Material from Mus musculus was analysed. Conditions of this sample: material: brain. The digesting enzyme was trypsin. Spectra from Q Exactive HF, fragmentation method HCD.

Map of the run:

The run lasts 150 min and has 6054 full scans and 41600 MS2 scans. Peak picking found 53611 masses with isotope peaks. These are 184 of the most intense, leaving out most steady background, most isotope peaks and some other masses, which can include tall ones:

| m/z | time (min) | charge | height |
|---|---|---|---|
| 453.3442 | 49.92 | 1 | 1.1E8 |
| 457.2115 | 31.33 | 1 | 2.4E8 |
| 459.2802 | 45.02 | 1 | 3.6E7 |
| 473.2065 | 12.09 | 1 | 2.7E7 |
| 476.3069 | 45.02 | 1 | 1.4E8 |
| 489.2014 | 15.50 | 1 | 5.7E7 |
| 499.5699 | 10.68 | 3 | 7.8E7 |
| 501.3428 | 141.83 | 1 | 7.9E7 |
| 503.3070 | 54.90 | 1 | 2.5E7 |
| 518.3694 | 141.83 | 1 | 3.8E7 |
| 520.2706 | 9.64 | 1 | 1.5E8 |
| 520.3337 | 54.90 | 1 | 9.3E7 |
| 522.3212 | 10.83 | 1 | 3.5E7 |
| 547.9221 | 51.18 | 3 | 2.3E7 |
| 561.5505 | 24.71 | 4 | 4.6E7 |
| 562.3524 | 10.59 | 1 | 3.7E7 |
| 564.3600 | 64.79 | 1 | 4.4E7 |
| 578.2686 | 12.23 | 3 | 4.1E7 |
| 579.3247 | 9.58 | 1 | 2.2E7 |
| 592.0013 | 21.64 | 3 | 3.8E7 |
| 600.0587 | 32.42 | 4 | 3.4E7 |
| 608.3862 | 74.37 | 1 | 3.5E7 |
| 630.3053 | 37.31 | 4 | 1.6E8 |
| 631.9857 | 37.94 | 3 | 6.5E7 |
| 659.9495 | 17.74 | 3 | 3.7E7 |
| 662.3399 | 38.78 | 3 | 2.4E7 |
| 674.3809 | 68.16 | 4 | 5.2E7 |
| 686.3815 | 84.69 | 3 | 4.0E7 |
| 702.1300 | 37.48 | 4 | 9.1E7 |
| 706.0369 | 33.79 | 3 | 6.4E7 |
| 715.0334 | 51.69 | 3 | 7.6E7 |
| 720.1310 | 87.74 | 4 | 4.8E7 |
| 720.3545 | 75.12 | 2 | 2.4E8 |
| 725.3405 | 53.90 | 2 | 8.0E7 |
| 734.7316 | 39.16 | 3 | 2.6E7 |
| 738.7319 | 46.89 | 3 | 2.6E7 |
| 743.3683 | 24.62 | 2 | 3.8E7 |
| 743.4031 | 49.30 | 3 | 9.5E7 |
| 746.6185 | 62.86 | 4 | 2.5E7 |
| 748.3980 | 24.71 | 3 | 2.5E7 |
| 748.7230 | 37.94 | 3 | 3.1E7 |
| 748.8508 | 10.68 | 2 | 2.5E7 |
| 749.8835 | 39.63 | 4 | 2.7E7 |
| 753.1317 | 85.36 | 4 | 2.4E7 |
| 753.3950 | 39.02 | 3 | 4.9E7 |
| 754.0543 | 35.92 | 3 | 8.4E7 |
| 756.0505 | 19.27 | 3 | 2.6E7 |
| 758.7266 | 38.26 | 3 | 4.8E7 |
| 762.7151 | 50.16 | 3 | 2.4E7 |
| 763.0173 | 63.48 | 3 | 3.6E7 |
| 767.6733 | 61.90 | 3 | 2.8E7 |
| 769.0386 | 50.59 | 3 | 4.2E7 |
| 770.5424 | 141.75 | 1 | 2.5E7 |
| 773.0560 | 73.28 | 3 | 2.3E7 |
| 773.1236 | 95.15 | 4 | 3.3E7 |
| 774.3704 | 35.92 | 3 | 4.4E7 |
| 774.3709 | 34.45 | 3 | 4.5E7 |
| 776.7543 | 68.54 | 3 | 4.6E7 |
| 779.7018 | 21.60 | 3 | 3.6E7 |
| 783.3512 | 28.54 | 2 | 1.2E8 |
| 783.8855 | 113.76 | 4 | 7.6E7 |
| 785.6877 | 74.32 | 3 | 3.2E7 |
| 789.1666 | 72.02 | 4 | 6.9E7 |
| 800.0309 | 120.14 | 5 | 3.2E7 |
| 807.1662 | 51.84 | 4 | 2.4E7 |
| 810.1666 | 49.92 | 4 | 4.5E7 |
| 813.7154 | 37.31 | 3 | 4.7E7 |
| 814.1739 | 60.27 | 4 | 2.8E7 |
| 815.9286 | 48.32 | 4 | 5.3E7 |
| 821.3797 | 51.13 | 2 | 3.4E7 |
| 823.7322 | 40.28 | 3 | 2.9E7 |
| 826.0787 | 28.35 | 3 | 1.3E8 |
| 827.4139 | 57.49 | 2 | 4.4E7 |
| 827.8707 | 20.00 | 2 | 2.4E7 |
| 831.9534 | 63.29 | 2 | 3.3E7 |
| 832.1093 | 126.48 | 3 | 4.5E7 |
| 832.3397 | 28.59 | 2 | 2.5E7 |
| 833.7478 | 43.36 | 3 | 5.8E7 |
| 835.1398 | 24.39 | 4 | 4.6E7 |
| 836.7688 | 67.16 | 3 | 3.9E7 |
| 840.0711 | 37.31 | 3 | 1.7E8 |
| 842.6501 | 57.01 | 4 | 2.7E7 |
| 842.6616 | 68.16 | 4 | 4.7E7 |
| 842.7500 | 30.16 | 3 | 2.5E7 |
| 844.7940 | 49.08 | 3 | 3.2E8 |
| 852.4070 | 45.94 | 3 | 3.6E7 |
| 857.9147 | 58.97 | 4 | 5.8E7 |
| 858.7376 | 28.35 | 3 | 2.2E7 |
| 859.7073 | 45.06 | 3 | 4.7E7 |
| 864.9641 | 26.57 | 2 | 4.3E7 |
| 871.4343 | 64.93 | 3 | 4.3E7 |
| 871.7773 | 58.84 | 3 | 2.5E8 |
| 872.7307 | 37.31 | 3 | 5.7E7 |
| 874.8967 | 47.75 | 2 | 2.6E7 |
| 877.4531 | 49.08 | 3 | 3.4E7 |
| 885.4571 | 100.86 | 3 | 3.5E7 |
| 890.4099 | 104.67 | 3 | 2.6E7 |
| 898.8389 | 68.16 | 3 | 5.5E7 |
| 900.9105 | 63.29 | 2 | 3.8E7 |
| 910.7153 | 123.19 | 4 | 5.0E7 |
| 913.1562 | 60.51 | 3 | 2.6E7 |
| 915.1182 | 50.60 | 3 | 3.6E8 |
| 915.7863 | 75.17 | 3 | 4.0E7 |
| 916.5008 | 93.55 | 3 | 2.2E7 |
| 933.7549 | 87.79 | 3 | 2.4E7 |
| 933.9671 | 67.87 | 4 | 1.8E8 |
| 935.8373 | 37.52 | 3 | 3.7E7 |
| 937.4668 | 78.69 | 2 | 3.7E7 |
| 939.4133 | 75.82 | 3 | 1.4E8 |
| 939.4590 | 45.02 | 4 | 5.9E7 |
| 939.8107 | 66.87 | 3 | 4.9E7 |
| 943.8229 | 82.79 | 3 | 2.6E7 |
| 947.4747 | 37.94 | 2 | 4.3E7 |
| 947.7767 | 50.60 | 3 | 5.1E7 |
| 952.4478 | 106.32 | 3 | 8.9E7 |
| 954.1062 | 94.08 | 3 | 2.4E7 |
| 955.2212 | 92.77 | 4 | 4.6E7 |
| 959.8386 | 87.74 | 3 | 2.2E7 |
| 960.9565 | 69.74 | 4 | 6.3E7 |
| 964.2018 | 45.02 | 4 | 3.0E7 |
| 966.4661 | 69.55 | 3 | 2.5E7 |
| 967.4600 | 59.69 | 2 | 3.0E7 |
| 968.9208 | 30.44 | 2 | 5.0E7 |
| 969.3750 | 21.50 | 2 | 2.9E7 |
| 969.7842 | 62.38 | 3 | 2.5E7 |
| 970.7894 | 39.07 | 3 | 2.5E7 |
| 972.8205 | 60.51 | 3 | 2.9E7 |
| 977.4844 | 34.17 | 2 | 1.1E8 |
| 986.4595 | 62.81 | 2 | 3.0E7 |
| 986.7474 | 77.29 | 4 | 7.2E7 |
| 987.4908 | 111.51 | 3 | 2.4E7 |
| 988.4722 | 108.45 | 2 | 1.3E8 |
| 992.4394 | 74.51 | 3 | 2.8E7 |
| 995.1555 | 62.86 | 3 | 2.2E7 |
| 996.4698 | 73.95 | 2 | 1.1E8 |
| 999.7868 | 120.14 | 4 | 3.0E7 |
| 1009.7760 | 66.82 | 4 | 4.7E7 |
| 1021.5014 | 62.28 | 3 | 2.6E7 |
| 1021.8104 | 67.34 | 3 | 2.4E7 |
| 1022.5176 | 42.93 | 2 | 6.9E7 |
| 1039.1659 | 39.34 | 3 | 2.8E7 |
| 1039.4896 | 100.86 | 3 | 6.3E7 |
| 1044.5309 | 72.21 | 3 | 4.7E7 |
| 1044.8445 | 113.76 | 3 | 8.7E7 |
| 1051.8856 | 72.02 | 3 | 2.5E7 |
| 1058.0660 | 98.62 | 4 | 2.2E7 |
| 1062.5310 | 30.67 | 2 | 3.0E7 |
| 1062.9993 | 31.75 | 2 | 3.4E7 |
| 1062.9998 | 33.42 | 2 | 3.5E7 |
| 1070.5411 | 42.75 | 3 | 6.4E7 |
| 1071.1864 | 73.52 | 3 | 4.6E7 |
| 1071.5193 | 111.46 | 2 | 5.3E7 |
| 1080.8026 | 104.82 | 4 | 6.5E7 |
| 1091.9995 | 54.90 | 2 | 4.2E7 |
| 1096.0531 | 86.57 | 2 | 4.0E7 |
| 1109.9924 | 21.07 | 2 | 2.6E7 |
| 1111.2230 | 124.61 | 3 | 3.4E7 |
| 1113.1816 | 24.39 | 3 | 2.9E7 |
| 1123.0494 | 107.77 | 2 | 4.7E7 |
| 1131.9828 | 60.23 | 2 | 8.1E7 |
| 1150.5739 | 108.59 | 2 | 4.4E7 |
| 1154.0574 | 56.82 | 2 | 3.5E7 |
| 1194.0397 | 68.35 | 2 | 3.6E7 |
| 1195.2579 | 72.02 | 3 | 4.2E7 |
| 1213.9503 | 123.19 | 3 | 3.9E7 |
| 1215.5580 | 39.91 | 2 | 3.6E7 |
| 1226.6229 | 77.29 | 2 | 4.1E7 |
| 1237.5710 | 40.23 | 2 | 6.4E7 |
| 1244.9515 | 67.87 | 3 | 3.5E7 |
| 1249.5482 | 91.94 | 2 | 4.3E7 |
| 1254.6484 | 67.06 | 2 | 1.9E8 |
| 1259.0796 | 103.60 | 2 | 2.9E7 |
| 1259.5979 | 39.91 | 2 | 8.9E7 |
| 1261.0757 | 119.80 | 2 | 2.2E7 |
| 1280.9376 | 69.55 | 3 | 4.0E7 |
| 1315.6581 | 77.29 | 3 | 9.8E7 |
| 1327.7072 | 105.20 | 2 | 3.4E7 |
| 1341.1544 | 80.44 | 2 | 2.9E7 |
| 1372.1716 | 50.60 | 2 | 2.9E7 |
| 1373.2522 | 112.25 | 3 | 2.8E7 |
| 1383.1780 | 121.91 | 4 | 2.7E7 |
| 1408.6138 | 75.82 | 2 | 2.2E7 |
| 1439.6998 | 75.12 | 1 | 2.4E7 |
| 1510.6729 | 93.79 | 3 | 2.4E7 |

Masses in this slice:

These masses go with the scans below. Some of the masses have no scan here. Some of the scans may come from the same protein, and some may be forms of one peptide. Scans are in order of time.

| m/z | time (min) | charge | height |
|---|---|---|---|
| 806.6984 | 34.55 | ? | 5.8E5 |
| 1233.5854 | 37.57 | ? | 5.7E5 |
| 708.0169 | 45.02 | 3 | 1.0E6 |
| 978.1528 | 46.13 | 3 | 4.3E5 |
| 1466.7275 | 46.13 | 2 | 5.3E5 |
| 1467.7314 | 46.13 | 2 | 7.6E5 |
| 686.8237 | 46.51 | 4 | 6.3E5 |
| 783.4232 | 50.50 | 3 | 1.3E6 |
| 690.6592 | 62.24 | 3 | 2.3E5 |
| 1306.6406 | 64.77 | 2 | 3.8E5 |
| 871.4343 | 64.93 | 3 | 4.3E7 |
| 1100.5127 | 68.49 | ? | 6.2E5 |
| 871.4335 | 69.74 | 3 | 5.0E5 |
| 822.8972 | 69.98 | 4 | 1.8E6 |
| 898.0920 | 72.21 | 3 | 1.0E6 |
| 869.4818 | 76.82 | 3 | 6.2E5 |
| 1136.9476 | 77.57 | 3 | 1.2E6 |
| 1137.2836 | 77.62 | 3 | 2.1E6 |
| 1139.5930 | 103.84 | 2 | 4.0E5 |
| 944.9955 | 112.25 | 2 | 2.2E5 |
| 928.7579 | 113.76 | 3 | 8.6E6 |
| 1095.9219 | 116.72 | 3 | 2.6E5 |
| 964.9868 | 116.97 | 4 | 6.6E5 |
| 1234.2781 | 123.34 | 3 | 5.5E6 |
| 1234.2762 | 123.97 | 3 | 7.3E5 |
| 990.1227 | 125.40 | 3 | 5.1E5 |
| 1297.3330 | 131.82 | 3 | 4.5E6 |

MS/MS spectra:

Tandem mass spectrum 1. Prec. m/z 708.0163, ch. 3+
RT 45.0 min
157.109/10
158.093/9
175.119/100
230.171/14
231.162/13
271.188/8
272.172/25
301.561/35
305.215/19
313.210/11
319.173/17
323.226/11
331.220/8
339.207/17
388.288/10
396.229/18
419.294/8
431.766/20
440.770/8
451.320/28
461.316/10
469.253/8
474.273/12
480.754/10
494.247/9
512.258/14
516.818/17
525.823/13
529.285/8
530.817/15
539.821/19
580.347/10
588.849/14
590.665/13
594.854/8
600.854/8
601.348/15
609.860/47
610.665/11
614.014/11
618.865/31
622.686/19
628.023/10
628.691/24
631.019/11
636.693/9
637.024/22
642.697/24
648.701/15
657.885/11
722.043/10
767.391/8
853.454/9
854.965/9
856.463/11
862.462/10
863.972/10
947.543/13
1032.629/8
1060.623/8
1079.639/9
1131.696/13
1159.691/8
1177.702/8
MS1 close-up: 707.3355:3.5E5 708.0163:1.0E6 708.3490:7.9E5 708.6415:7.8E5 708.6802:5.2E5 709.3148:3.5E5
Match: [TMTpro]-RFS[Phospho]NVGLVHTS[Phospho]ERR - high or [TMTpro]-RFS[Phospho]NVGLVHT[Phospho]SERR - very low
Protein: SRC kinase signaling inhibitor 1 (Srcin1, Q9QWI6)
Ions assigned under the best match: 175.119: y1+ | 305.215: intact tag | 396.229: b4-H3PO4++ | 339.207: b3-H3PO4++ | 530.817: b7-H3PO4++ | 947.543: b6-H3PO4+ | 231.162: b1++ | 474.273: b6-H3PO4++ | 313.210: y2-H2O+ | 580.347: b8-H3PO4++ | 157.109: y1-H2O+ | 461.316: b1+ | 158.093: y1-NH3+ | 529.285: y4-H3PO4+ | 331.220: y2+ | 1060.623: b7-H3PO4+ | 1159.691: b8-H3PO4+ | 767.391: y6-H3PO4+

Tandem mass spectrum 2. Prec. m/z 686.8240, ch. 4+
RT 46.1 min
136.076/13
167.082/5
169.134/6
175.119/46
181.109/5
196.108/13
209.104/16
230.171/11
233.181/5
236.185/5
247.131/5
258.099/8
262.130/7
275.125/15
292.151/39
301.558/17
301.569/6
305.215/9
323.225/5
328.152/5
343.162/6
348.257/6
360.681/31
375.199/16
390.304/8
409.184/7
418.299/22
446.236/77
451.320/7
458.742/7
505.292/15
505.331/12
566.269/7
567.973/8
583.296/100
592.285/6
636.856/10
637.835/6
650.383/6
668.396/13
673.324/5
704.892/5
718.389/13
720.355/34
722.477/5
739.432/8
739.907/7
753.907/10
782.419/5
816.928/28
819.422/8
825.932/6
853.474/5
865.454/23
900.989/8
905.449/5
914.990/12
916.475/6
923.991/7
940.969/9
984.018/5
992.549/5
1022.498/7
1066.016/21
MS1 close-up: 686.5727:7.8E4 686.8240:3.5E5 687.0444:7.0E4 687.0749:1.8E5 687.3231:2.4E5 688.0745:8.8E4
Match: [TMTpro]-LSYAGGRPPS[Phospho]YAGS[Phospho]PVHHAAER - high
Protein: SRC kinase signaling inhibitor 1 (Srcin1, Q9QWI6)
Ions assigned: 583.296: y5+ | 446.236: y4+ | 175.119: y1+ | 292.151: y5++ | 720.355: y6+ | 360.681: y6++ | 418.299: b1+ | 375.199: y3+ | 209.104: int HA | 275.125: int HH | 505.292: b7++ | 136.076: immonium Y | 668.396: b3+ | 718.389: b11-H3PO4++ | 505.331: b2+ | 636.856: b10-H3PO4++ | 753.907: b12-H3PO4++ | 305.215: intact tag | 390.304: a1+ | 819.422: y7+ | 739.432: b4+ | 409.184: int HAAE | 566.269: y5-NH3+ | 458.742: y8++ | 916.475: y8+ | 650.383: b3-H2O+ | 992.549: b7-NH3+ | 853.474: b6+ | 181.109: int HA-CO | 247.131: int HH-CO | 782.419: b13-H3PO4++

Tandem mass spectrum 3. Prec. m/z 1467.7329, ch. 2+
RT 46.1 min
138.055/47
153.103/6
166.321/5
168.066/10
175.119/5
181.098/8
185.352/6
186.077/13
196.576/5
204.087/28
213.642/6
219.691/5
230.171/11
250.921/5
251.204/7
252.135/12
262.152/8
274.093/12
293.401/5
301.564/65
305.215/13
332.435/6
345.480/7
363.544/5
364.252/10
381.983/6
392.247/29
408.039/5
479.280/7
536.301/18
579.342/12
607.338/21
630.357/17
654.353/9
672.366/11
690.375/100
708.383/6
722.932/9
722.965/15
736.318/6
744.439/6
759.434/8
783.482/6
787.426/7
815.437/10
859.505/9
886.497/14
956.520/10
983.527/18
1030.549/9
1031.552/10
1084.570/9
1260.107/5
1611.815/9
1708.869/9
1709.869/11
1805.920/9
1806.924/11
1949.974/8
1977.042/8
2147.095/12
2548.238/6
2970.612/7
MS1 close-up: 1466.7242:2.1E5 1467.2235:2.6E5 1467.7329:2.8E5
Match: [TMTpro]-SSGAT[Phospho]PVSGPPPPSASSTPAGQPTAVSR picked at isotope +2 - low or [TMTpro]-SSGATPVS[Phospho]GPPPPSASSTPAGQPTAVSR picked at isotope +2 - very low or [TMTpro]-SSGATPVSGPPPPSASS[Phospho]TPAGQPTAVSR picked at isotope +2 - very low
Protein: SRC kinase signaling inhibitor 1 (Srcin1, Q9QWI6)
Ions assigned under the best match: 690.375: b5-H3PO4+ | 392.247: b1+ | 607.338: b4+ | 983.527: y10+ | 536.301: b3+ | 630.357: y6+ | 886.497: b7-H3PO4+ | 305.215: intact tag | 579.342: a4+ | 252.135: int GPP | 364.252: a1+ | 815.437: y8+ | 1031.552: b9-H3PO4+ iso1 | 1030.549: b9-H3PO4+ | 1084.570: y11+ | 262.152: y2+ | 787.426: b6-H3PO4+ | 479.280: b2+ | 175.119: y1+

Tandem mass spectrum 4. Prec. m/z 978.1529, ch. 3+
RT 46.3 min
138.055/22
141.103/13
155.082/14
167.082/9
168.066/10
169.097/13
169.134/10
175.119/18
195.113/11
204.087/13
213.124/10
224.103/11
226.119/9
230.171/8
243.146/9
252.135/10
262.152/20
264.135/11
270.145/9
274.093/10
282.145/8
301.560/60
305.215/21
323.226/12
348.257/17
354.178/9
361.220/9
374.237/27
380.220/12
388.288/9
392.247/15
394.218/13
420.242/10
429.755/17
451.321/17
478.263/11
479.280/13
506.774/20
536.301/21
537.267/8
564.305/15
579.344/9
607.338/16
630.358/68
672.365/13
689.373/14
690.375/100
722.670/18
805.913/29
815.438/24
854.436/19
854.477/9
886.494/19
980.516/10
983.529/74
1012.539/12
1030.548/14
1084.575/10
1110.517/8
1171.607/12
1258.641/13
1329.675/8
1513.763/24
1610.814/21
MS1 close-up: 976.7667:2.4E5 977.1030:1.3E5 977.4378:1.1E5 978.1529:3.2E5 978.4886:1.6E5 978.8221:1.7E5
Match: [TMTpro]-SSGAT[Phospho]PVSGPPPPSASSTPAGQPTAVSR - very high
Protein: SRC kinase signaling inhibitor 1 (Srcin1, Q9QWI6)
Ions assigned: 690.375: b5-H3PO4+ | 983.529: y10+ | 630.358: y6+ | 805.913: y17++ | 815.438: y8+ | 1513.763: y16+ | 1610.814: y17+ | 536.301: b3+ | 305.215: intact tag | 262.152: y2+ | 886.494: b7-H3PO4+ | 854.436: y18++ | 175.119: y1+ | 607.338: b4+ | 392.247: b1+ | 155.082: int GP | 1030.548: b9-H3PO4+ | 1258.641: y13+ | 479.280: b2+ | 141.103: int PA-CO | 169.097: int PA | 1171.607: y12+ | 195.113: int PP | 264.135: int PPS-H2O | 1084.575: y11+ | 252.135: int GPP | 354.178: int PAGQ | 226.119: int QP | 270.145: int TPA | 361.220: y3+ | 579.344: a4+ | 1110.517: b9-H2O+ | 1329.675: y14+ | 537.267: int PPPSAS | 282.145: int PPS

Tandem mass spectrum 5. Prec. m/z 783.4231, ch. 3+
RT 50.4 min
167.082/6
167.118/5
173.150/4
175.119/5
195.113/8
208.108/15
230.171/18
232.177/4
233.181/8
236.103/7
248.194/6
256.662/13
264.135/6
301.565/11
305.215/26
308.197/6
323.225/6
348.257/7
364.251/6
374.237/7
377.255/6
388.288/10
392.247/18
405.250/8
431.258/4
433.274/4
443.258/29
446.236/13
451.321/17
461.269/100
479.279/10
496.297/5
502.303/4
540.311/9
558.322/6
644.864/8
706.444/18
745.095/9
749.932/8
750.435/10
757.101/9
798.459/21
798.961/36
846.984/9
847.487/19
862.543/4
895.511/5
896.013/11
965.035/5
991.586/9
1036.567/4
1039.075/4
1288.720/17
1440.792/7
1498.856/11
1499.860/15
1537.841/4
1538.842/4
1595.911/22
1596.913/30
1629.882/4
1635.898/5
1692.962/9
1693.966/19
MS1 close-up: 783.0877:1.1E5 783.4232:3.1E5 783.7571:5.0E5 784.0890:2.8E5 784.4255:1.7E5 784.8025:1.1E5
Match: [TMTpro]-SS[Phospho]PPPPLPAEERPGTK[TMTpro] - very high
Protein: Protein capicua homolog (Cic, Q924A2)
Ions assigned: 461.269: b2-H3PO4+ | 798.961: y12++ iso1 | 1596.913: y12+ iso1 | 305.215: intact tag | 1595.911: y12+ | 798.459: y12++ | 392.247: b1+ | 706.444: y4+ | 451.321: y1+ | 1288.720: y9+ | 1499.860: y11+ iso1 | 1498.856: y11+ | 750.435: y11++ iso1 | 846.984: y13++ | 1692.962: y13+ | 991.586: y6+ | 405.250: int PPPL | 749.932: y11++ | 644.864: y9++ | 308.197: int PPL | 558.322: b3-H3PO4+ | 364.251: a1+ | 895.511: y14++ | 496.297: y6++ | 502.303: int PPPPL | 862.543: y5+

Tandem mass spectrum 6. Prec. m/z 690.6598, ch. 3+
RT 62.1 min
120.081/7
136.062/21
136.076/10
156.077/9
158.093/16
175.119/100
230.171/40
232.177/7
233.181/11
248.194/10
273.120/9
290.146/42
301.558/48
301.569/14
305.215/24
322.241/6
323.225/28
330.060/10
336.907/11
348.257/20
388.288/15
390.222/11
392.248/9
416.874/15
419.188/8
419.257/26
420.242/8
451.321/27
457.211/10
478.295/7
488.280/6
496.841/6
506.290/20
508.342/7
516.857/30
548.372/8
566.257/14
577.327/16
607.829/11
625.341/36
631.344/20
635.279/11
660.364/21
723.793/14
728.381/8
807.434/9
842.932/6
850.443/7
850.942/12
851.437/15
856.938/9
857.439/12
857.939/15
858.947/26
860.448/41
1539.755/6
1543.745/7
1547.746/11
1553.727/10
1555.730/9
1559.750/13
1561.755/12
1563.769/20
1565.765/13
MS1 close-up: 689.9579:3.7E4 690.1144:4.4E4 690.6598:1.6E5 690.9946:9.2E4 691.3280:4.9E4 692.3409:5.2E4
Match: [TMTpro]-NSAT[Phospho]FK[TMTpro]S[Phospho]FEDR - very high
Protein: Tumor protein D54 (Tpd52l2, Q9CYZ2)
Ions assigned: 175.119: y1+ | 290.146: y2+ | 419.257: b1+ | 305.215: intact tag | 660.364: b4-H3PO4+ | 506.290: b2+ | 577.327: b3+ | 158.093: y1-NH3+ | 566.257: y4+ | 607.829: y7-H3PO4++ | 635.279: y5-H3PO4+ | 1553.727: y10-H3PO4+ | 807.434: b5-H3PO4+ | 273.120: y2-NH3+ | 419.188: y3+ | 120.081: immonium F | 478.295: a2+ | 488.280: b2-H2O+

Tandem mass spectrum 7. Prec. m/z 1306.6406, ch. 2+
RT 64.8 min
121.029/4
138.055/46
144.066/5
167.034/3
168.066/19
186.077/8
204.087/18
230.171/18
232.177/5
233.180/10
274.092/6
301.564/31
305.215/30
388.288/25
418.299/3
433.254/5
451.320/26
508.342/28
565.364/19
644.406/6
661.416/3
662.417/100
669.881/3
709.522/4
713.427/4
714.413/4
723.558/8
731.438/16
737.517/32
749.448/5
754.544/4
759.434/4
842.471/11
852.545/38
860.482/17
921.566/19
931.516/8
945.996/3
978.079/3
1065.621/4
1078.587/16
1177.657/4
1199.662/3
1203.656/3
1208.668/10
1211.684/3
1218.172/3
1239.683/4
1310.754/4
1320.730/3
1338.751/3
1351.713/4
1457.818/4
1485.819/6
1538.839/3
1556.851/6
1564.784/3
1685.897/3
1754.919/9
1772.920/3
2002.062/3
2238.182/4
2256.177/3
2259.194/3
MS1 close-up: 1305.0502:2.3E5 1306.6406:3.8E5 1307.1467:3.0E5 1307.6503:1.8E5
Match: [TMTpro]-K[TMTpro]DS[Phospho]GSSSVFAES[Phospho]PGGK[TMTpro] - low or [TMTpro]-K[TMTpro]DSGS[Phospho]SSVFAES[Phospho]PGGK[TMTpro] - very low
Protein: SRC kinase signaling inhibitor 1 (Srcin1, Q9QWI6)
Ions assigned under the best match: 662.417: y4+ | 852.545: b2+ | 737.517: b1+ | 305.215: intact tag | 508.342: y2+ | 451.320: y1+ | 921.566: b3-H3PO4+ | 565.364: y3+ | 860.482: y6-H3PO4+ | 731.438: y5-H3PO4+ | 1078.587: y8-H3PO4+ | 931.516: y7-H3PO4+ | 1485.819: b9-H3PO4+ | 1556.851: b10-H3PO4+ | 644.406: y4-H2O+ | 1239.683: b7-H3PO4+ | 709.522: a1+ | 1177.657: y9-H3PO4+ | 1351.713: y11-H3PO4+ | 1065.621: b5-H3PO4+ | 1685.897: b11-H3PO4+ | 1338.751: b8-H3PO4+ | 669.881: b8-H3PO4++

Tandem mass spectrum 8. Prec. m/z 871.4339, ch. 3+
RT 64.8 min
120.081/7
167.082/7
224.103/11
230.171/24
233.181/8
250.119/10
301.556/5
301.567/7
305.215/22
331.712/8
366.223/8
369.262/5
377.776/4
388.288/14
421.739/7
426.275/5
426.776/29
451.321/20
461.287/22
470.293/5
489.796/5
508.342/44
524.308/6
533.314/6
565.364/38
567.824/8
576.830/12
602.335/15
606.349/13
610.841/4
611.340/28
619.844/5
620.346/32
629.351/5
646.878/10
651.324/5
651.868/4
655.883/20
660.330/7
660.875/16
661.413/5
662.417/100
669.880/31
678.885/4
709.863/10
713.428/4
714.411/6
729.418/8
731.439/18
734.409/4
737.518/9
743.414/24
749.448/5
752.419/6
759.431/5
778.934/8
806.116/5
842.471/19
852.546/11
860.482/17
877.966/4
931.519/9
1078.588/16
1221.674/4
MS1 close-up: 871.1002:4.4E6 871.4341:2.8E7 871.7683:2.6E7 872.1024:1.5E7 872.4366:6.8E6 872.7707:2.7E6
Match: [TMTpro]-K[TMTpro]DS[Phospho]GSSSVFAES[Phospho]PGGK[TMTpro] - high or [TMTpro]-K[TMTpro]DSGS[Phospho]SSVFAES[Phospho]PGGK[TMTpro] - very low
Protein: SRC kinase signaling inhibitor 1 (Srcin1, Q9QWI6)
Ions assigned under the best match: 662.417: y4+ | 508.342: y2+ | 565.364: y3+ | 620.346: b7-H3PO4++ | 669.880: b8-H3PO4++ | 426.776: b2++ | 743.414: b9-H3PO4++ | 461.287: b3-H3PO4++ | 305.215: intact tag | 451.321: y1+ | 731.439: y5-H3PO4+ | 860.482: y6-H3PO4+ | 1078.588: y8-H3PO4+ | 576.830: b6-H3PO4++ | 852.546: b2+ | 709.863: b8-H2O++ | 737.518: b1+ | 931.519: y7-H3PO4+ | 778.934: b10-H3PO4++ | 331.712: y4++ | 366.223: y5-H3PO4++ | 120.081: immonium F | 660.330: b7-H2O++ | 533.314: b5-H3PO4++ | 369.262: b1++ | 489.796: b4-H3PO4++

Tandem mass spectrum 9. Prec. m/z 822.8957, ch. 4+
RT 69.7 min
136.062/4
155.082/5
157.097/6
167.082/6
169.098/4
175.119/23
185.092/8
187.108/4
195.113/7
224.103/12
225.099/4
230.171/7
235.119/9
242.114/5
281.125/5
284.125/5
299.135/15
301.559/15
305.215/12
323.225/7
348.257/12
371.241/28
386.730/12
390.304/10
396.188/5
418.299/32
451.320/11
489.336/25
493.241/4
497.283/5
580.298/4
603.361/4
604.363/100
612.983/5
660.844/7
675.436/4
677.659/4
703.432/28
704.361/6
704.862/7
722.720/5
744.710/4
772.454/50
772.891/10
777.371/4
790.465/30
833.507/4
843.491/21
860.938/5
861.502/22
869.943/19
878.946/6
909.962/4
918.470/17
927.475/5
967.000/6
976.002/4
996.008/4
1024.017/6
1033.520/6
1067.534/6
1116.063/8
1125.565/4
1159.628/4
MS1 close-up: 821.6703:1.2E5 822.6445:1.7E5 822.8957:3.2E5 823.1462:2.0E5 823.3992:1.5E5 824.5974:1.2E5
Match: [TMTpro]-LADVSAPS[Phospho]GGPPPPHSPYSGPPSRGS[Phospho]PVR picked at isotope +1 - low or [TMTpro]-LADVSAPSGGPPPPHS[Phospho]PYSGPPSRGS[Phospho]PVR picked at isotope +1 - very low or [TMTpro]-LADVSAPS[Phospho]GGPPPPHS[Phospho]PYSGPPSRGSPVR picked at isotope +1 - very low
Protein: SRC kinase signaling inhibitor 1 (Srcin1, Q9QWI6), if the peptide is right
Ions assigned under the best match: 604.363: b3+ | 772.454: b5-H2O+ | 418.299: b1+ | 790.465: b5+ | 371.241: y3+ | 703.432: b4+ | 489.336: b2+ | 175.119: y1+ | 861.502: b6+ | 843.491: b6-H2O+ | 224.103: int SGP-H2O | 305.215: intact tag | 390.304: a1+ | 235.119: int PH | 185.092: int SP | 195.113: int PP | 167.082: int SP-H2O | 157.097: int SP-CO | 878.946: y17-H3PO4++ | 242.114: int SGP | 927.475: y18-H3PO4++ | 155.082: int GP | 497.283: y5-H3PO4+ | 976.002: y19-H3PO4++ | 187.108: int VS | 833.507: a6+ | 169.098: int AP | 675.436: a4+ | 225.099: int HS

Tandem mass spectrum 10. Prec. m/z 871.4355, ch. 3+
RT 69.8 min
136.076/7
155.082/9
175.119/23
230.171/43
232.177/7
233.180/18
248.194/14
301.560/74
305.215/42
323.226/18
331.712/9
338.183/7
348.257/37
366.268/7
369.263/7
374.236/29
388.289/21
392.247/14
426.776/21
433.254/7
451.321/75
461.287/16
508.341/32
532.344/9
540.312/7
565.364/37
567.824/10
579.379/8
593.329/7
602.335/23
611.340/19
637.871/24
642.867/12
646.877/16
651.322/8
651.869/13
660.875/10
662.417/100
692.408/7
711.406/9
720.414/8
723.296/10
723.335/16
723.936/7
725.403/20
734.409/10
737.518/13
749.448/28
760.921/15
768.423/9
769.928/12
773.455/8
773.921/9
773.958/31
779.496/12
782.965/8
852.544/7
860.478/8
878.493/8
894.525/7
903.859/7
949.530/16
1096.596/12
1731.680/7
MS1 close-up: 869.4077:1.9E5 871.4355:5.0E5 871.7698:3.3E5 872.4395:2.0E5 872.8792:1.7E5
Match: [TMTpro]-K[TMTpro]DS[Phospho]GSS[Phospho]SVFAESPGGK[TMTpro] - very low or [TMTpro]-K[TMTpro]DS[Phospho]GS[Phospho]SSVFAESPGGK[TMTpro] - very low or [TMTpro]-K[TMTpro]DS[Phospho]GSSS[Phospho]VFAESPGGK[TMTpro] - very low
Protein: SRC kinase signaling inhibitor 1 (Srcin1, Q9QWI6)
Ions assigned under the best match: 662.417: y4+ | 451.321: y1+ | 305.215: intact tag | 565.364: y3+ | 508.341: y2+ | 749.448: y5+ | 426.776: b2++ | 949.530: y7+ | 461.287: b3-H3PO4++ | 737.518: b1+ | 1096.596: y8+ | 331.712: y4++ | 878.493: y6+ | 860.478: y6-H2O+ | 369.263: b1++ | 852.544: b2+

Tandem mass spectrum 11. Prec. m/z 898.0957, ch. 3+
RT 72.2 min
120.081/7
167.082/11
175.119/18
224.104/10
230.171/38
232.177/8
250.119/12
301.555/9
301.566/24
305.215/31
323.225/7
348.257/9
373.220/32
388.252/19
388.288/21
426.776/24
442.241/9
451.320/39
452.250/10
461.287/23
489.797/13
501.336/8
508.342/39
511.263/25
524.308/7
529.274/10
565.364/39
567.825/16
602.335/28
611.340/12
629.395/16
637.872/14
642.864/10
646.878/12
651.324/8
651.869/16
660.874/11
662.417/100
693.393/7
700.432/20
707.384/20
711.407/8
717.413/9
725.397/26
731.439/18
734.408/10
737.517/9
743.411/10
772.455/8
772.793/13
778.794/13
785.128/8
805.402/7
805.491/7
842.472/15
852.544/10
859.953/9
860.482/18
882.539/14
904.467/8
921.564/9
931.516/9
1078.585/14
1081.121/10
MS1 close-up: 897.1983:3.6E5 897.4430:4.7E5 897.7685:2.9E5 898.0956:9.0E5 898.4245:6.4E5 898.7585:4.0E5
Match: [TMTpro]-K[TMTpro]DS[Phospho]GSSS[Phospho]VFAES[Phospho]PGGK[TMTpro] - very low or [TMTpro]-K[TMTpro]DS[Phospho]GSS[Phospho]SVFAES[Phospho]PGGK[TMTpro] - very low or [TMTpro]-K[TMTpro]DS[Phospho]GS[Phospho]SSVFAES[Phospho]PGGK[TMTpro] - very low
Protein: SRC kinase signaling inhibitor 1 (Srcin1, Q9QWI6), if the peptide is right
Ions assigned under the best match: 662.417: y4+ | 508.342: y2+ | 451.320: y1+ | 565.364: y3+ | 305.215: intact tag | 426.776: b2++ | 461.287: b3-H3PO4++ | 860.482: y6-H3PO4+ | 731.439: y5-H3PO4+ | 1078.585: y8-H3PO4+ | 489.797: b4-H3PO4++ | 852.544: b2+ | 921.564: b3-H3PO4+ | 737.517: b1+ | 931.516: y7-H3PO4+ | 120.081: immonium F

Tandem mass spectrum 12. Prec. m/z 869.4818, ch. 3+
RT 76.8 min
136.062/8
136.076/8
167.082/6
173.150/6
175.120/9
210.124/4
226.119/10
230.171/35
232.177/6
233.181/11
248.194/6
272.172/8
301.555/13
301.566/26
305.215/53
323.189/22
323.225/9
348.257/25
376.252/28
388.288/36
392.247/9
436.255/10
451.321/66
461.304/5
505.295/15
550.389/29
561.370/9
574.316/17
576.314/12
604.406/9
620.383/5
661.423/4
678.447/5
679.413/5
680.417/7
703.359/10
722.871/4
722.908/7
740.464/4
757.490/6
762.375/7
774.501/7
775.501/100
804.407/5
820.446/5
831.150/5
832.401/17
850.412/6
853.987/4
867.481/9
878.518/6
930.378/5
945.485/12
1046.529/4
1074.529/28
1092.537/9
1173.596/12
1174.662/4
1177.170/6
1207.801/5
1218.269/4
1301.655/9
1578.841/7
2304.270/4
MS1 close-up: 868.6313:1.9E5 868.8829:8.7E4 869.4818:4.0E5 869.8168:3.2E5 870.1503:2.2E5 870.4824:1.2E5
Match: [TMTpro]-AES[Phospho]EELEVQK[TMTpro]PQVK[TMTpro] - very high
Protein: SRC kinase signaling inhibitor 1 (Srcin1, Q9QWI6)
Ions assigned: 775.501: y4+ | 451.321: y1+ | 305.215: intact tag | 550.389: y2+ | 1074.529: b7-H3PO4+ | 376.252: b1+ | 348.257: a1+ | 574.316: b3-H3PO4+ | 832.401: b5-H3PO4+ | 505.295: b2+ | 945.485: b6-H3PO4+ | 1173.596: b8-H3PO4+ | 226.119: int PQ | 703.359: b4-H3PO4+ | 1301.655: b9-H3PO4+ | 604.406: y5++ | 561.370: int QK[TMTpro] | 867.481: b10-H3PO4++ | 757.490: y4-H2O+ | 678.447: y3+ | 930.378: b5+ | 1207.801: y5+ | 661.423: y3-NH3+

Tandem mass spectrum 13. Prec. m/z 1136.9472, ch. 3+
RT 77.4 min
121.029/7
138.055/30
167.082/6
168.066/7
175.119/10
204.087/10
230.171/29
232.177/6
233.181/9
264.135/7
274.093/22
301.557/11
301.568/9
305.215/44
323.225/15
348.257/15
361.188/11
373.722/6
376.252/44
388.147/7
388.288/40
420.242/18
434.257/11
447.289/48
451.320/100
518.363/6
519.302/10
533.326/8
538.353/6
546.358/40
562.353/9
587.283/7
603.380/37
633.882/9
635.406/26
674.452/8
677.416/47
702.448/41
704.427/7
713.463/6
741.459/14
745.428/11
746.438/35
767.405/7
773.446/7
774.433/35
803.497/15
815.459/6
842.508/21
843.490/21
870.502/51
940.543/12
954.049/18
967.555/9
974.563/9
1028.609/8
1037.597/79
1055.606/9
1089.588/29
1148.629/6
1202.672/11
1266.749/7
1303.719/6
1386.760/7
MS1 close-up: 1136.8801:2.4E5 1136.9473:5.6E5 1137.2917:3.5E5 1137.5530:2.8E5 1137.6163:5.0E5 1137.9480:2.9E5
Match: [TMTpro]-AAVGVTGNDITTPPNK[TMTpro]EPPPS[Phospho]PEK[TMTpro] - very high
Protein: Microtubule-associated protein 4 (Map4, P27546)
Ions assigned: 451.320: y1+ | 1037.597: y7-H3PO4+ | 870.502: int PPNK[TMTpro]E | 447.289: b2+ | 677.416: y3+ | 376.252: b1+ | 305.215: intact tag | 702.448: b5+ | 546.358: b3+ | 603.380: b4+ | 746.438: y4-H3PO4+ | 1089.588: b9+ | 843.490: y5-H3PO4+ | 842.508: b7-H2O+ | 954.049: y12-H3PO4++ | 348.257: a1+ | 803.497: b6+ | 741.459: int PPNK[TMTpro] | 940.543: y6-H3PO4+ | 1202.672: b10+ | 519.302: y7-H3PO4++ | 562.353: y2-H2O+ | 974.563: b8+ | 967.555: int PPNK[TMTpro]EP | 674.452: a5+ | 1386.760: b12-H2O+ | 773.446: int PNK[TMTpro]E | 388.147: int TGND | 1303.719: b11+ | 518.363: a3+ | 373.722: y4-H3PO4++

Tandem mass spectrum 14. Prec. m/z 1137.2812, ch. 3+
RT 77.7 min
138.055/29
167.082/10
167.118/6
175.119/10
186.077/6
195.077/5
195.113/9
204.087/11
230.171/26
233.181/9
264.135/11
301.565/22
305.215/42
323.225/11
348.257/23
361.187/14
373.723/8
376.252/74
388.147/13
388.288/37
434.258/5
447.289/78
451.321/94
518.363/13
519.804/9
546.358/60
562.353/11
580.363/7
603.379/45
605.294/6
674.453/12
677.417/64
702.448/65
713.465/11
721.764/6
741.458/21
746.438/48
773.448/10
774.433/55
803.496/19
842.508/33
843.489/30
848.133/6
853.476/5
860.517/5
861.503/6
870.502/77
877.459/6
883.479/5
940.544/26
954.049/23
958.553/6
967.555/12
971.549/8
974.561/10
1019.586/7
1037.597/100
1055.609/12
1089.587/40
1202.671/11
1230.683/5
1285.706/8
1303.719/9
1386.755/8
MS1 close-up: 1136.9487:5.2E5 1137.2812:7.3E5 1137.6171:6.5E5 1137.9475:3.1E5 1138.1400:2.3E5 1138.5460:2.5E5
Match: [TMTpro]-AAVGVTGNDITTPPNK[TMTpro]EPPPS[Phospho]PEK[TMTpro] picked at isotope +1 - very high
Protein: Microtubule-associated protein 4 (Map4, P27546)
Ions assigned: 1037.597: y7-H3PO4+ | 451.321: y1+ | 447.289: b2+ | 870.502: int PPNK[TMTpro]E | 376.252: b1+ | 702.448: b5+ | 677.417: y3+ | 546.358: b3+ | 746.438: y4-H3PO4+ | 603.379: b4+ | 305.215: intact tag | 1089.587: b9+ | 842.508: b7-H2O+ | 843.489: y5-H3PO4+ | 940.544: y6-H3PO4+ | 954.049: y12-H3PO4++ | 348.257: a1+ | 741.458: int PPNK[TMTpro] | 803.496: b6+ | 388.147: int TGND | 518.363: a3+ | 967.555: int PPNK[TMTpro]EP | 674.453: a5+ | 1202.671: b10+ | 562.353: y2-H2O+ | 773.448: int PNK[TMTpro]E | 974.561: b8+ | 195.113: int PP | 1303.719: b11+ | 1386.755: b12-H2O+ | 373.723: y4-H3PO4++ | 1285.706: b11-H2O+ | 580.363: y2+ | 167.118: int PP-CO | 860.517: b7+

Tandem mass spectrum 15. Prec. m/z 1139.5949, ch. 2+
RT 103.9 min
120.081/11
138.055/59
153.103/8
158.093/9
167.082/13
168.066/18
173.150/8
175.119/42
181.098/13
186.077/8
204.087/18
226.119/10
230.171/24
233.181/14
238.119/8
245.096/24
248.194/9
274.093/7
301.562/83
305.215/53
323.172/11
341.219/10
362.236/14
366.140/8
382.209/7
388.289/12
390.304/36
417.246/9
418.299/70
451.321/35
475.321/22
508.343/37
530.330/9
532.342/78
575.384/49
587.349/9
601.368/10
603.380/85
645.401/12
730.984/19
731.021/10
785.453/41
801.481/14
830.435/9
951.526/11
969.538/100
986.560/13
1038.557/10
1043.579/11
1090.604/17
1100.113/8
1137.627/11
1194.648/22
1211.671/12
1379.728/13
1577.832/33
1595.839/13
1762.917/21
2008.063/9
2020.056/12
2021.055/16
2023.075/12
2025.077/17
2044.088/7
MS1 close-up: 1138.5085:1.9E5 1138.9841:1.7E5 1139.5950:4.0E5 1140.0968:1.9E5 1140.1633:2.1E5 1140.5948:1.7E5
Match: [TMTpro]-LGGAPTGQGVS[Phospho]PSPSAILER - very high
Protein: SRC kinase signaling inhibitor 1 (Srcin1, Q9QWI6)
Ions assigned: 969.538: y9+ | 603.380: b4+ | 532.342: b3+ | 418.299: b1+ | 305.215: intact tag | 575.384: a4+ | 175.119: y1+ | 785.453: y7+ | 390.304: a1+ | 1577.832: y16-H3PO4+ | 475.321: b2+ | 1194.648: y12-H3PO4+ | 1762.917: y19-H3PO4+ | 1090.604: p-H3PO4++ | 801.481: b6+ | 986.560: b8+ | 1379.728: y14-H3PO4+ | 1211.671: b11-H3PO4+ | 951.526: y9-H2O+ | 1043.579: b9+ | 1137.627: y11-H3PO4+ | 601.368: y5+ | 1038.557: y10-H3PO4+ | 226.119: int GAP | 417.246: y3+ | 158.093: y1-NH3+ | 530.330: y4+

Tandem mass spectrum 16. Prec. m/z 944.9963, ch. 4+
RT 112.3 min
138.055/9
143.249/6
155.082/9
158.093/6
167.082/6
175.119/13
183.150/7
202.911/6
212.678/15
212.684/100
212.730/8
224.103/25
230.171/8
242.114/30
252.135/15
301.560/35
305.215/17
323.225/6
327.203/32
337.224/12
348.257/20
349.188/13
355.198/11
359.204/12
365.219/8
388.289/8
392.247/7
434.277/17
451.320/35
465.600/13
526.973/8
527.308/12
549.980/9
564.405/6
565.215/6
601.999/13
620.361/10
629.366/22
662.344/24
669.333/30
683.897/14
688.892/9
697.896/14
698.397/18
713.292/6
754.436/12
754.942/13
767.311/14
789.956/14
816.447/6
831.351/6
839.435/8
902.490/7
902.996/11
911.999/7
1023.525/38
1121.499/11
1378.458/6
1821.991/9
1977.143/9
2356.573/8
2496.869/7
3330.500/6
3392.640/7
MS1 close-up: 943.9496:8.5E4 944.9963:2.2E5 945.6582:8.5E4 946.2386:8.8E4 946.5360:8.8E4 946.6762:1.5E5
Match: [TMTpro]-RLNNLSPASHLASSSPPPGLPSGLPSGLPSGS[Phospho]PSR picked at isotope +1 - moderate or [TMTpro]-RLNNLSPASHLASSSPPPGLPSGLPSGLPS[Phospho]GSPSR picked at isotope +1 - very low
Protein: SRC kinase signaling inhibitor 1 (Srcin1, Q9QWI6)
Ions assigned under the best match: 1023.525: y11-H3PO4+ | 669.333: y7-H3PO4+ | 242.114: int PSG | 224.103: int PSG-H2O | 629.366: b9++ | 698.397: b10++ iso1 | 305.215: intact tag | 252.135: int PPG | 767.311: y7+ | 697.896: b10++ | 789.956: b12++ | 465.600: b10+++ | 754.942: b11++ iso1 | 175.119: y1+ | 349.188: int PPPG | 754.436: b11++ | 359.204: y3+ | 527.308: b12+++ iso1 | 355.198: int GLPS | 1121.499: y11+ | 620.361: b9-H2O++ | 688.892: b10-H2O++ | 1821.991: b15-H2O+ | 839.435: y9-H3PO4+ | 365.219: int PPGL | 526.973: b12+++ | 911.999: b15-NH3++ | 158.093: y1-NH3+ | 565.215: y5-H2O+

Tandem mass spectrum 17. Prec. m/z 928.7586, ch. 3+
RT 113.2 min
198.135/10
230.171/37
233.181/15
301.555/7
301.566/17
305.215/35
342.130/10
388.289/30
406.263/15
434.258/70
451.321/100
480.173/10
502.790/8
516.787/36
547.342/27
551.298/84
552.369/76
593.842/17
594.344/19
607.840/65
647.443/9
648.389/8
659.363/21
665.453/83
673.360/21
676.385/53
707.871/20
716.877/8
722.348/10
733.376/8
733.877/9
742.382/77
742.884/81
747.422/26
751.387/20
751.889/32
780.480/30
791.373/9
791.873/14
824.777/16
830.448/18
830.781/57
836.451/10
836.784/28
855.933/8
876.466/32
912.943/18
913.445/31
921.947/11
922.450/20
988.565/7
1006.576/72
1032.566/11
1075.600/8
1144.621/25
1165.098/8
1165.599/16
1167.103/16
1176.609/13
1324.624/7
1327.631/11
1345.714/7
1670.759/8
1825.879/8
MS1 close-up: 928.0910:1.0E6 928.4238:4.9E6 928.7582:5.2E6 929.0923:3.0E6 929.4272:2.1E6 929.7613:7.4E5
Match: no confident match

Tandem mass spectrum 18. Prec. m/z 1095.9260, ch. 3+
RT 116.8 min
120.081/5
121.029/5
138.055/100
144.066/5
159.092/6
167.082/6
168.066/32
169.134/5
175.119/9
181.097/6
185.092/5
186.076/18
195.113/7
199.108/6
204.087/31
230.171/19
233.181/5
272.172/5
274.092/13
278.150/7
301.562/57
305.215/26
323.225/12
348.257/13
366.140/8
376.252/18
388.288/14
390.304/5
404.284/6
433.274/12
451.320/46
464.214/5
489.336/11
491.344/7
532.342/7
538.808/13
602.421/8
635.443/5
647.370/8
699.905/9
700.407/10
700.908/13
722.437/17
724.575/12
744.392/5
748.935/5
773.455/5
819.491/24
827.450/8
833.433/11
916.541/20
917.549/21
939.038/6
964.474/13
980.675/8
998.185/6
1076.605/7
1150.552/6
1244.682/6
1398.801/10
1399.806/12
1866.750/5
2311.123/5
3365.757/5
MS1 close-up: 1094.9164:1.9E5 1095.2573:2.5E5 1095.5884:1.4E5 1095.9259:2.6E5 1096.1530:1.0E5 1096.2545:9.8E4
Match: [TMTpro]-QVDEGMWPPPNNLLNQS[Phospho]PK[TMTpro]K[TMTpro] picked at isotope +1 - moderate
Protein: SRC kinase signaling inhibitor 1 (Srcin1, Q9QWI6), if the peptide is right
Ions assigned: 451.320: y1+ | 305.215: intact tag | 964.474: b6+ | 433.274: b1+ | 833.433: b5+ | 647.370: b3+ | 980.675: y3+ | 532.342: b2+ | 159.092: immonium W | 1150.552: b7+

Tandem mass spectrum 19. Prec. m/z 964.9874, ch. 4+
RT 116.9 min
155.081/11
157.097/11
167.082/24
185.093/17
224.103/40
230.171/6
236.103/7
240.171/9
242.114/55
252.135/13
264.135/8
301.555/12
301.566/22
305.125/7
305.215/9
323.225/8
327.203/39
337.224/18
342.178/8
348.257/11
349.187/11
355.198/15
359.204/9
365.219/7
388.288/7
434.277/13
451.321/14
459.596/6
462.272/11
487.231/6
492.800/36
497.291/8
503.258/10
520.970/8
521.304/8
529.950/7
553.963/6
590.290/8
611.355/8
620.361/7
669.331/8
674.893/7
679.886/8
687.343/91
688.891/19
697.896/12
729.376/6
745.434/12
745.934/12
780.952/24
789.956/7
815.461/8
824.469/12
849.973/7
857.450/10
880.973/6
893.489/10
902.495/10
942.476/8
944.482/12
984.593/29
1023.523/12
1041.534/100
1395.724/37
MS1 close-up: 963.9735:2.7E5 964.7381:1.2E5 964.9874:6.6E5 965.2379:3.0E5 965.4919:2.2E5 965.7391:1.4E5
Match: [TMTpro]-RLNNLS[Phospho]PASHLASSS[Phospho]PPPGLPSGLPSGLPSGSPSR picked at isotope +1 - moderate or [TMTpro]-RLNNLS[Phospho]PASHLASS[Phospho]SPPPGLPSGLPSGLPSGSPSR picked at isotope +1 - very low
Protein: SRC kinase signaling inhibitor 1 (Srcin1, Q9QWI6)
Ions assigned under the best match: 1041.534: y11+ | 687.343: y7+ | 242.114: int PSG | 224.103: int PSG-H2O | 1395.724: y15+ | 492.800: b6-H3PO4++ | 984.593: b6-H3PO4+ | 780.952: b12-H3PO4++ | 167.082: int PS-H2O | 688.891: b10-H3PO4++ | 185.093: int PS | 355.198: int GLPS | 252.135: y5++ | 824.469: b13-H3PO4++ | 944.482: y10+ | 1023.523: y11-H2O+ | 745.934: b11-H3PO4++ iso1 | 745.434: b11-H3PO4++ | 157.097: int PS-CO | 462.272: int PPPGL | 349.187: int PPPG | 155.081: int PG | 857.450: y9+ | 503.258: y5+ | 305.215: intact tag | 359.204: y3+ | 590.290: y6+ | 342.178: y3-NH3+ | 669.331: y7-H2O+ | 620.361: b9-H3PO4++ | 365.219: int PPGL | 529.950: b11+++

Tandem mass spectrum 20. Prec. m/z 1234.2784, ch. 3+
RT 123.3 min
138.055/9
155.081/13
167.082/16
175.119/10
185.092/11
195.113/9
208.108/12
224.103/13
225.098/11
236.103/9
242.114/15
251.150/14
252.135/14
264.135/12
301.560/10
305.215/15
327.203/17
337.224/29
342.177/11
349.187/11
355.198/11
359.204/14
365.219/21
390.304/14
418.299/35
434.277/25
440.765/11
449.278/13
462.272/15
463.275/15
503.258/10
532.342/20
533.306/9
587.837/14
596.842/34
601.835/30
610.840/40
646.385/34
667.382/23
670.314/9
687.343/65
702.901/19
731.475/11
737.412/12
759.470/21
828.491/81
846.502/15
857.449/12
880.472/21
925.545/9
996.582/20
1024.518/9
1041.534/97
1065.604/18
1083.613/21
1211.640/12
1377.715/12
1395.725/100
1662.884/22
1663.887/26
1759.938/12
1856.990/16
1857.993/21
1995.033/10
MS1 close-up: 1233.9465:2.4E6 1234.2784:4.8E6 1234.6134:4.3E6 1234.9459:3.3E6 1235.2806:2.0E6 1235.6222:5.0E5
Match: [TMTpro]-LNNLS[Phospho]PASHLASSS[Phospho]PPPGLPSGLPSGLPSGSPSR picked at isotope +1 - low or [TMTpro]-LNNLSPAS[Phospho]HLASSS[Phospho]PPPGLPSGLPSGLPSGSPSR picked at isotope +1 - very low or [TMTpro]-LNNLS[Phospho]PASHLASS[Phospho]SPPPGLPSGLPSGLPSGSPSR picked at isotope +1 - very low or [TMTpro]-LNNLS[Phospho]PASHLAS[Phospho]SSPPPGLPSGLPSGLPSGSPSR picked at isotope +1 - very low
Protein: SRC kinase signaling inhibitor 1 (Srcin1, Q9QWI6)
Ions assigned under the best match: 1395.725: y15+ | 1041.534: y11+ | 828.491: b5-H3PO4+ | 687.343: y7+ | 610.840: b9-H3PO4++ | 418.299: b1+ | 646.385: b3+ | 1663.887: y18+ iso1 | 667.382: b10-H3PO4++ | 1662.884: y18+ | 365.219: int PPGL | 880.472: y19++ | 759.470: b4+ | 1857.993: y20+ iso1 | 1083.613: b8-H3PO4+ | 996.582: b7-H3PO4+ | 532.342: b2+ | 702.901: b11-H3PO4++ | 167.082: int PS-H2O | 1856.990: y20+ | 242.114: int PSG | 305.215: intact tag | 462.272: int PPPGL | 252.135: y5++ | 251.150: int HL | 359.204: y3+ | 390.304: a1+ | 155.081: int PG | 224.103: int PSG-H2O | 857.449: y9+ | 1759.938: y19+ | 1377.715: y15-H2O+ | 1211.640: y13+ | 225.098: int SH | 355.198: int GLPS | 349.187: int PPPG | 185.092: int PS | 731.475: a4+ | 342.177: y3-NH3+ | 175.119: y1+ | 503.258: y5+ | 195.113: int PP | 670.314: y7-NH3+ | 925.545: b6-H3PO4+

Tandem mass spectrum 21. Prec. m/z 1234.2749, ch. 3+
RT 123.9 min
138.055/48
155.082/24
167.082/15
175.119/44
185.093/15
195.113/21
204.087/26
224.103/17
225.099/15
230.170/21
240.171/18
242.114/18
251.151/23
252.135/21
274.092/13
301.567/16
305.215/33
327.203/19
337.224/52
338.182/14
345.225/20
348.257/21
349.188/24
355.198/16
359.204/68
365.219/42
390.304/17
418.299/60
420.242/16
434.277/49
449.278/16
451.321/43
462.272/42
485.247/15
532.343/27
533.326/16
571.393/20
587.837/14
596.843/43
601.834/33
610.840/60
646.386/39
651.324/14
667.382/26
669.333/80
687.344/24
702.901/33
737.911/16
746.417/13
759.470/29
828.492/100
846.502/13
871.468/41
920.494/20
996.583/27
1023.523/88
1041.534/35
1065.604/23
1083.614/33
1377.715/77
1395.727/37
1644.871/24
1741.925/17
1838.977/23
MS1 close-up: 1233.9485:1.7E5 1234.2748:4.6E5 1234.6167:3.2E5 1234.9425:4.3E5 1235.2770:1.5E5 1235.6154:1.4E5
Match: [TMTpro]-LNNLSPAS[Phospho]HLASSSPPPGLPSGLPSGLPSGS[Phospho]PSR picked at isotope +1 - moderate or [TMTpro]-LNNLSPAS[Phospho]HLASSSPPPGLPS[Phospho]GLPSGLPSGSPSR picked at isotope +1 - very low or [TMTpro]-LNNLS[Phospho]PASHLASSSPPPGLPS[Phospho]GLPSGLPSGSPSR picked at isotope +1 - very low
Protein: SRC kinase signaling inhibitor 1 (Srcin1, Q9QWI6)
Ions assigned under the best match: 828.492: b5-H2O+ | 1023.523: y11-H3PO4+ | 669.333: y7-H3PO4+ | 1377.715: y15-H3PO4+ | 359.204: y3+ | 610.840: b9-H3PO4++ | 418.299: b1+ | 175.119: y1+ | 462.272: int PPPGL | 365.219: int PPGL | 871.468: y19-H3PO4++ | 646.386: b3+ | 305.215: intact tag | 702.901: b11-H3PO4++ | 1083.614: b8-H3PO4+ | 759.470: b4+ | 532.343: b2+ | 996.583: b7-H2O+ | 667.382: b10-H3PO4++ | 349.188: int PPPG | 155.082: int PG | 1644.871: y18-H3PO4+ | 251.151: int HL | 1838.977: y20-H3PO4+ | 195.113: int PP | 252.135: int PPG | 242.114: int PSG | 224.103: int PSG-H2O | 390.304: a1+ | 1741.925: y19-H3PO4+ | 355.198: int GLPS | 167.082: int SP-H2O | 185.093: int SP | 485.247: y5-H3PO4+ | 846.502: b5+ | 746.417: b12-H3PO4++

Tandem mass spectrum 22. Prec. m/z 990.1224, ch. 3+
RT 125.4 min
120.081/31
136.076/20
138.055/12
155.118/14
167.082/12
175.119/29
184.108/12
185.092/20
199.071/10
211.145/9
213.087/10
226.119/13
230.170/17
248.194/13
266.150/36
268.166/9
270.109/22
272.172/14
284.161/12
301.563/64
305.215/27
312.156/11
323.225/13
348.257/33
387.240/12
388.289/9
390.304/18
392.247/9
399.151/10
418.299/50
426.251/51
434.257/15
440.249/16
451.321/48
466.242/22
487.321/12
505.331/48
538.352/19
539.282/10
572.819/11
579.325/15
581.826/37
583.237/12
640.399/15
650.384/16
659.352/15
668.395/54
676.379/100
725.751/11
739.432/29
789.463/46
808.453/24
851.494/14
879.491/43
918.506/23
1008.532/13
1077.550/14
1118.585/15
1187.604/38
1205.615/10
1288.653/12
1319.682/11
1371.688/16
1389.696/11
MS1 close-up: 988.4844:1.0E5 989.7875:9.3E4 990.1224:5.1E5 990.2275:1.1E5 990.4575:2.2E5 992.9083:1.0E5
Match: [TMTpro]-LSYAS[Phospho]AES[Phospho]LETM[Oxidation]SEAELPLGFSR - low or [TMTpro]-LSYAS[Phospho]AESLETM[Oxidation]S[Phospho]EAELPLGFSR - very low or [TMTpro]-LSYAS[Phospho]AESLET[Phospho]M[Oxidation]SEAELPLGFSR - very low
Protein: SRC kinase signaling inhibitor 1 (Srcin1, Q9QWI6)
Ions assigned under the best match: 676.379: y6+ | 668.395: b3+ | 418.299: b1+ | 505.331: b2+ | 789.463: y7+ | 879.491: b6-H3PO4+ | 1187.604: y11-H2O+ | 120.081: immonium F | 739.432: b4+ | 175.119: y1+ | 305.215: intact tag | 808.453: b5-H3PO4+ | 918.506: y8+ | 466.242: y4+ | 136.076: immonium Y | 390.304: a1+ | 650.384: b3-H2O+ | 640.399: a3+ | 579.325: y5+ | 659.352: y6-NH3+ | 1118.585: y10+ | 1008.532: b7-H3PO4+ | 487.321: b2-H2O+ | 1288.653: y12-CH4SO+ | 1389.696: y13-CH4SO+ | 1205.615: y11+ | 268.166: int PLG | 211.145: int LP

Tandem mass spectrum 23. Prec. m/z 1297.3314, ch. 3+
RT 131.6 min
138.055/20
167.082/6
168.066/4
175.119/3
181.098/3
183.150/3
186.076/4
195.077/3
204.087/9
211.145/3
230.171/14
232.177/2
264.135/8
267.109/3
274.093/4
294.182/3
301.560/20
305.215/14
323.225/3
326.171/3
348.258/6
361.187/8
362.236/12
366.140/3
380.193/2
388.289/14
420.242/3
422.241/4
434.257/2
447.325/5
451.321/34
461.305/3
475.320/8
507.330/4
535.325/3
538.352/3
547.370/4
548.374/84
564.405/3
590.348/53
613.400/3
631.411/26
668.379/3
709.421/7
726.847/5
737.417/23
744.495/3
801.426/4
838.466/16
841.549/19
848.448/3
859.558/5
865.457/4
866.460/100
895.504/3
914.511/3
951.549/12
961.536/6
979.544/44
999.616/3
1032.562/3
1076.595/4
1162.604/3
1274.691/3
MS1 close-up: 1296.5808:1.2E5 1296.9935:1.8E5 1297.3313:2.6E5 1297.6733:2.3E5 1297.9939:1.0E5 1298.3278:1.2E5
Match: [TMTpro]-GLDFEIPPPS[Phospho]PPLNLHELSGPAEGTPLT[Phospho]PK[TMTpro] picked at isotope +1 - low or [TMTpro]-GLDFEIPPPSPPLNLHELS[Phospho]GPAEGTPLT[Phospho]PK[TMTpro] picked at isotope +1 - very low or [TMTpro]-GLDFEIPPPS[Phospho]PPLNLHELSGPAEGT[Phospho]PLTPK[TMTpro] picked at isotope +1 - very low
Protein: SRC kinase signaling inhibitor 1 (Srcin1, Q9QWI6)
Ions assigned under the best match: 866.460: b5+ | 548.374: y2+ | 590.348: b3+ | 979.544: b6+ | 451.321: y1+ | 631.411: y3-H3PO4+ | 737.417: b4+ | 841.549: y5-H3PO4+ | 838.466: a5+ | 305.215: intact tag | 362.236: b1+ | 951.549: a6+ | 475.320: b2+ | 709.421: a4+ | 961.536: b6-H2O+ | 447.325: a2+ | 1076.595: b7+ | 422.241: int PPLN | 535.325: int PPLNL | 183.150: int IP-CO | 848.448: b5-H2O+ | 999.616: y7-H3PO4+ | 211.145: int IP | 744.495: y4-H3PO4+ | 267.109: int HE | 380.193: int LHE

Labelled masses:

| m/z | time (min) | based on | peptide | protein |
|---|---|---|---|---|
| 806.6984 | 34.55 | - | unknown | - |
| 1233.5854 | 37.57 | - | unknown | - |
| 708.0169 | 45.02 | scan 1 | [TMTpro]-RFS[Phospho]NVGLVHTS[Phospho]ERR (site uncertain) | Srcin1 |
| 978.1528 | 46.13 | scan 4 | [TMTpro]-SSGAT[Phospho]PVSGPPPPSASSTPAGQPTAVSR | Srcin1 |
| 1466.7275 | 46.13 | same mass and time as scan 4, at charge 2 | [TMTpro]-SSGAT[Phospho]PVSGPPPPSASSTPAGQPTAVSR | Srcin1 |
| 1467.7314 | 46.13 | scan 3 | [TMTpro]-SSGAT[Phospho]PVSGPPPPSASSTPAGQPTAVSR picked at isotope +2 (site uncertain) | Srcin1 |
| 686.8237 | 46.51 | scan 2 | [TMTpro]-LSYAGGRPPS[Phospho]YAGS[Phospho]PVHHAAER | Srcin1 |
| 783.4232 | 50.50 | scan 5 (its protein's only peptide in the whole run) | [TMTpro]-SS[Phospho]PPPPLPAEERPGTK[TMTpro] | Cic (rests on one peptide) |
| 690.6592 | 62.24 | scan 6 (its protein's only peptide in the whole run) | [TMTpro]-NSAT[Phospho]FK[TMTpro]S[Phospho]FEDR | Tpd52l2 (rests on one peptide) |
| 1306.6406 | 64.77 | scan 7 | [TMTpro]-K[TMTpro]DS[Phospho]GSSSVFAES[Phospho]PGGK[TMTpro] (site uncertain) | Srcin1 |
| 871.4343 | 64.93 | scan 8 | [TMTpro]-K[TMTpro]DS[Phospho]GSSSVFAES[Phospho]PGGK[TMTpro] (site uncertain) | Srcin1 |
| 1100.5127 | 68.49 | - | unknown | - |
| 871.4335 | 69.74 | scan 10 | [TMTpro]-K[TMTpro]DS[Phospho]GSS[Phospho]SVFAESPGGK[TMTpro] (site uncertain) | Srcin1 |
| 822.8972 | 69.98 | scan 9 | [TMTpro]-LADVSAPS[Phospho]GGPPPPHSPYSGPPSRGS[Phospho]PVR picked at isotope +1 (uncertain) | Srcin1, if the peptide is right |
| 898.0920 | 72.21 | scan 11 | [TMTpro]-K[TMTpro]DS[Phospho]GSSS[Phospho]VFAES[Phospho]PGGK[TMTpro] (only a guess) | Srcin1, if the peptide is right |
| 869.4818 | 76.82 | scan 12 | [TMTpro]-AES[Phospho]EELEVQK[TMTpro]PQVK[TMTpro] | Srcin1 |
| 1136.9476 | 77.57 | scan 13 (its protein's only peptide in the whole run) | [TMTpro]-AAVGVTGNDITTPPNK[TMTpro]EPPPS[Phospho]PEK[TMTpro] | Map4 (rests on one peptide) |
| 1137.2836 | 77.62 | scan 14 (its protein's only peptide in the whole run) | [TMTpro]-AAVGVTGNDITTPPNK[TMTpro]EPPPS[Phospho]PEK[TMTpro] picked at isotope +1 | Map4 (rests on one peptide) |
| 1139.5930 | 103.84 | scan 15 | [TMTpro]-LGGAPTGQGVS[Phospho]PSPSAILER | Srcin1 |
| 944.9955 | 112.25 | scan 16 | [TMTpro]-RLNNLSPASHLASSSPPPGLPSGLPSGLPSGS[Phospho]PSR picked at isotope +1 (site uncertain) | Srcin1 |
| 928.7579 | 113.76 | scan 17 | unknown | - |
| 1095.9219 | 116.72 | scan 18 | [TMTpro]-QVDEGMWPPPNNLLNQS[Phospho]PK[TMTpro]K[TMTpro] picked at isotope +1 (uncertain) | Srcin1, if the peptide is right |
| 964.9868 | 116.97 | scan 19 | [TMTpro]-RLNNLS[Phospho]PASHLASSS[Phospho]PPPGLPSGLPSGLPSGSPSR picked at isotope +1 (site uncertain) | Srcin1 |
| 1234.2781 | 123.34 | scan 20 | [TMTpro]-LNNLS[Phospho]PASHLASSS[Phospho]PPPGLPSGLPSGLPSGSPSR picked at isotope +1 (site uncertain) | Srcin1 |
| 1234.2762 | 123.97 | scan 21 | [TMTpro]-LNNLSPAS[Phospho]HLASSSPPPGLPSGLPSGLPSGS[Phospho]PSR picked at isotope +1 (site uncertain) | Srcin1 |
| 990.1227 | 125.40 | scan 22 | [TMTpro]-LSYAS[Phospho]AES[Phospho]LETM[Oxidation]SEAELPLGFSR (site uncertain) | Srcin1 |
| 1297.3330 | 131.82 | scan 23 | [TMTpro]-GLDFEIPPPS[Phospho]PPLNLHELSGPAEGTPLT[Phospho]PK[TMTpro] picked at isotope +1 (site uncertain) | Srcin1 |

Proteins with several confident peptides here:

- Scans 1, 2, 3, 4, 7, 8, 10, 12, 15, 16, 19, 20, 21, 22 and 23: 10 peptides of SRC kinase signaling inhibitor 1 (Srcin1, Q9QWI6). These scans cover residues 77-90, 204-226, 361-395, 398-439, 577-592, 687-714, 924-953 and 1108-1121 of its 1250 residues. Scans 9, 11 and 18 may belong here too.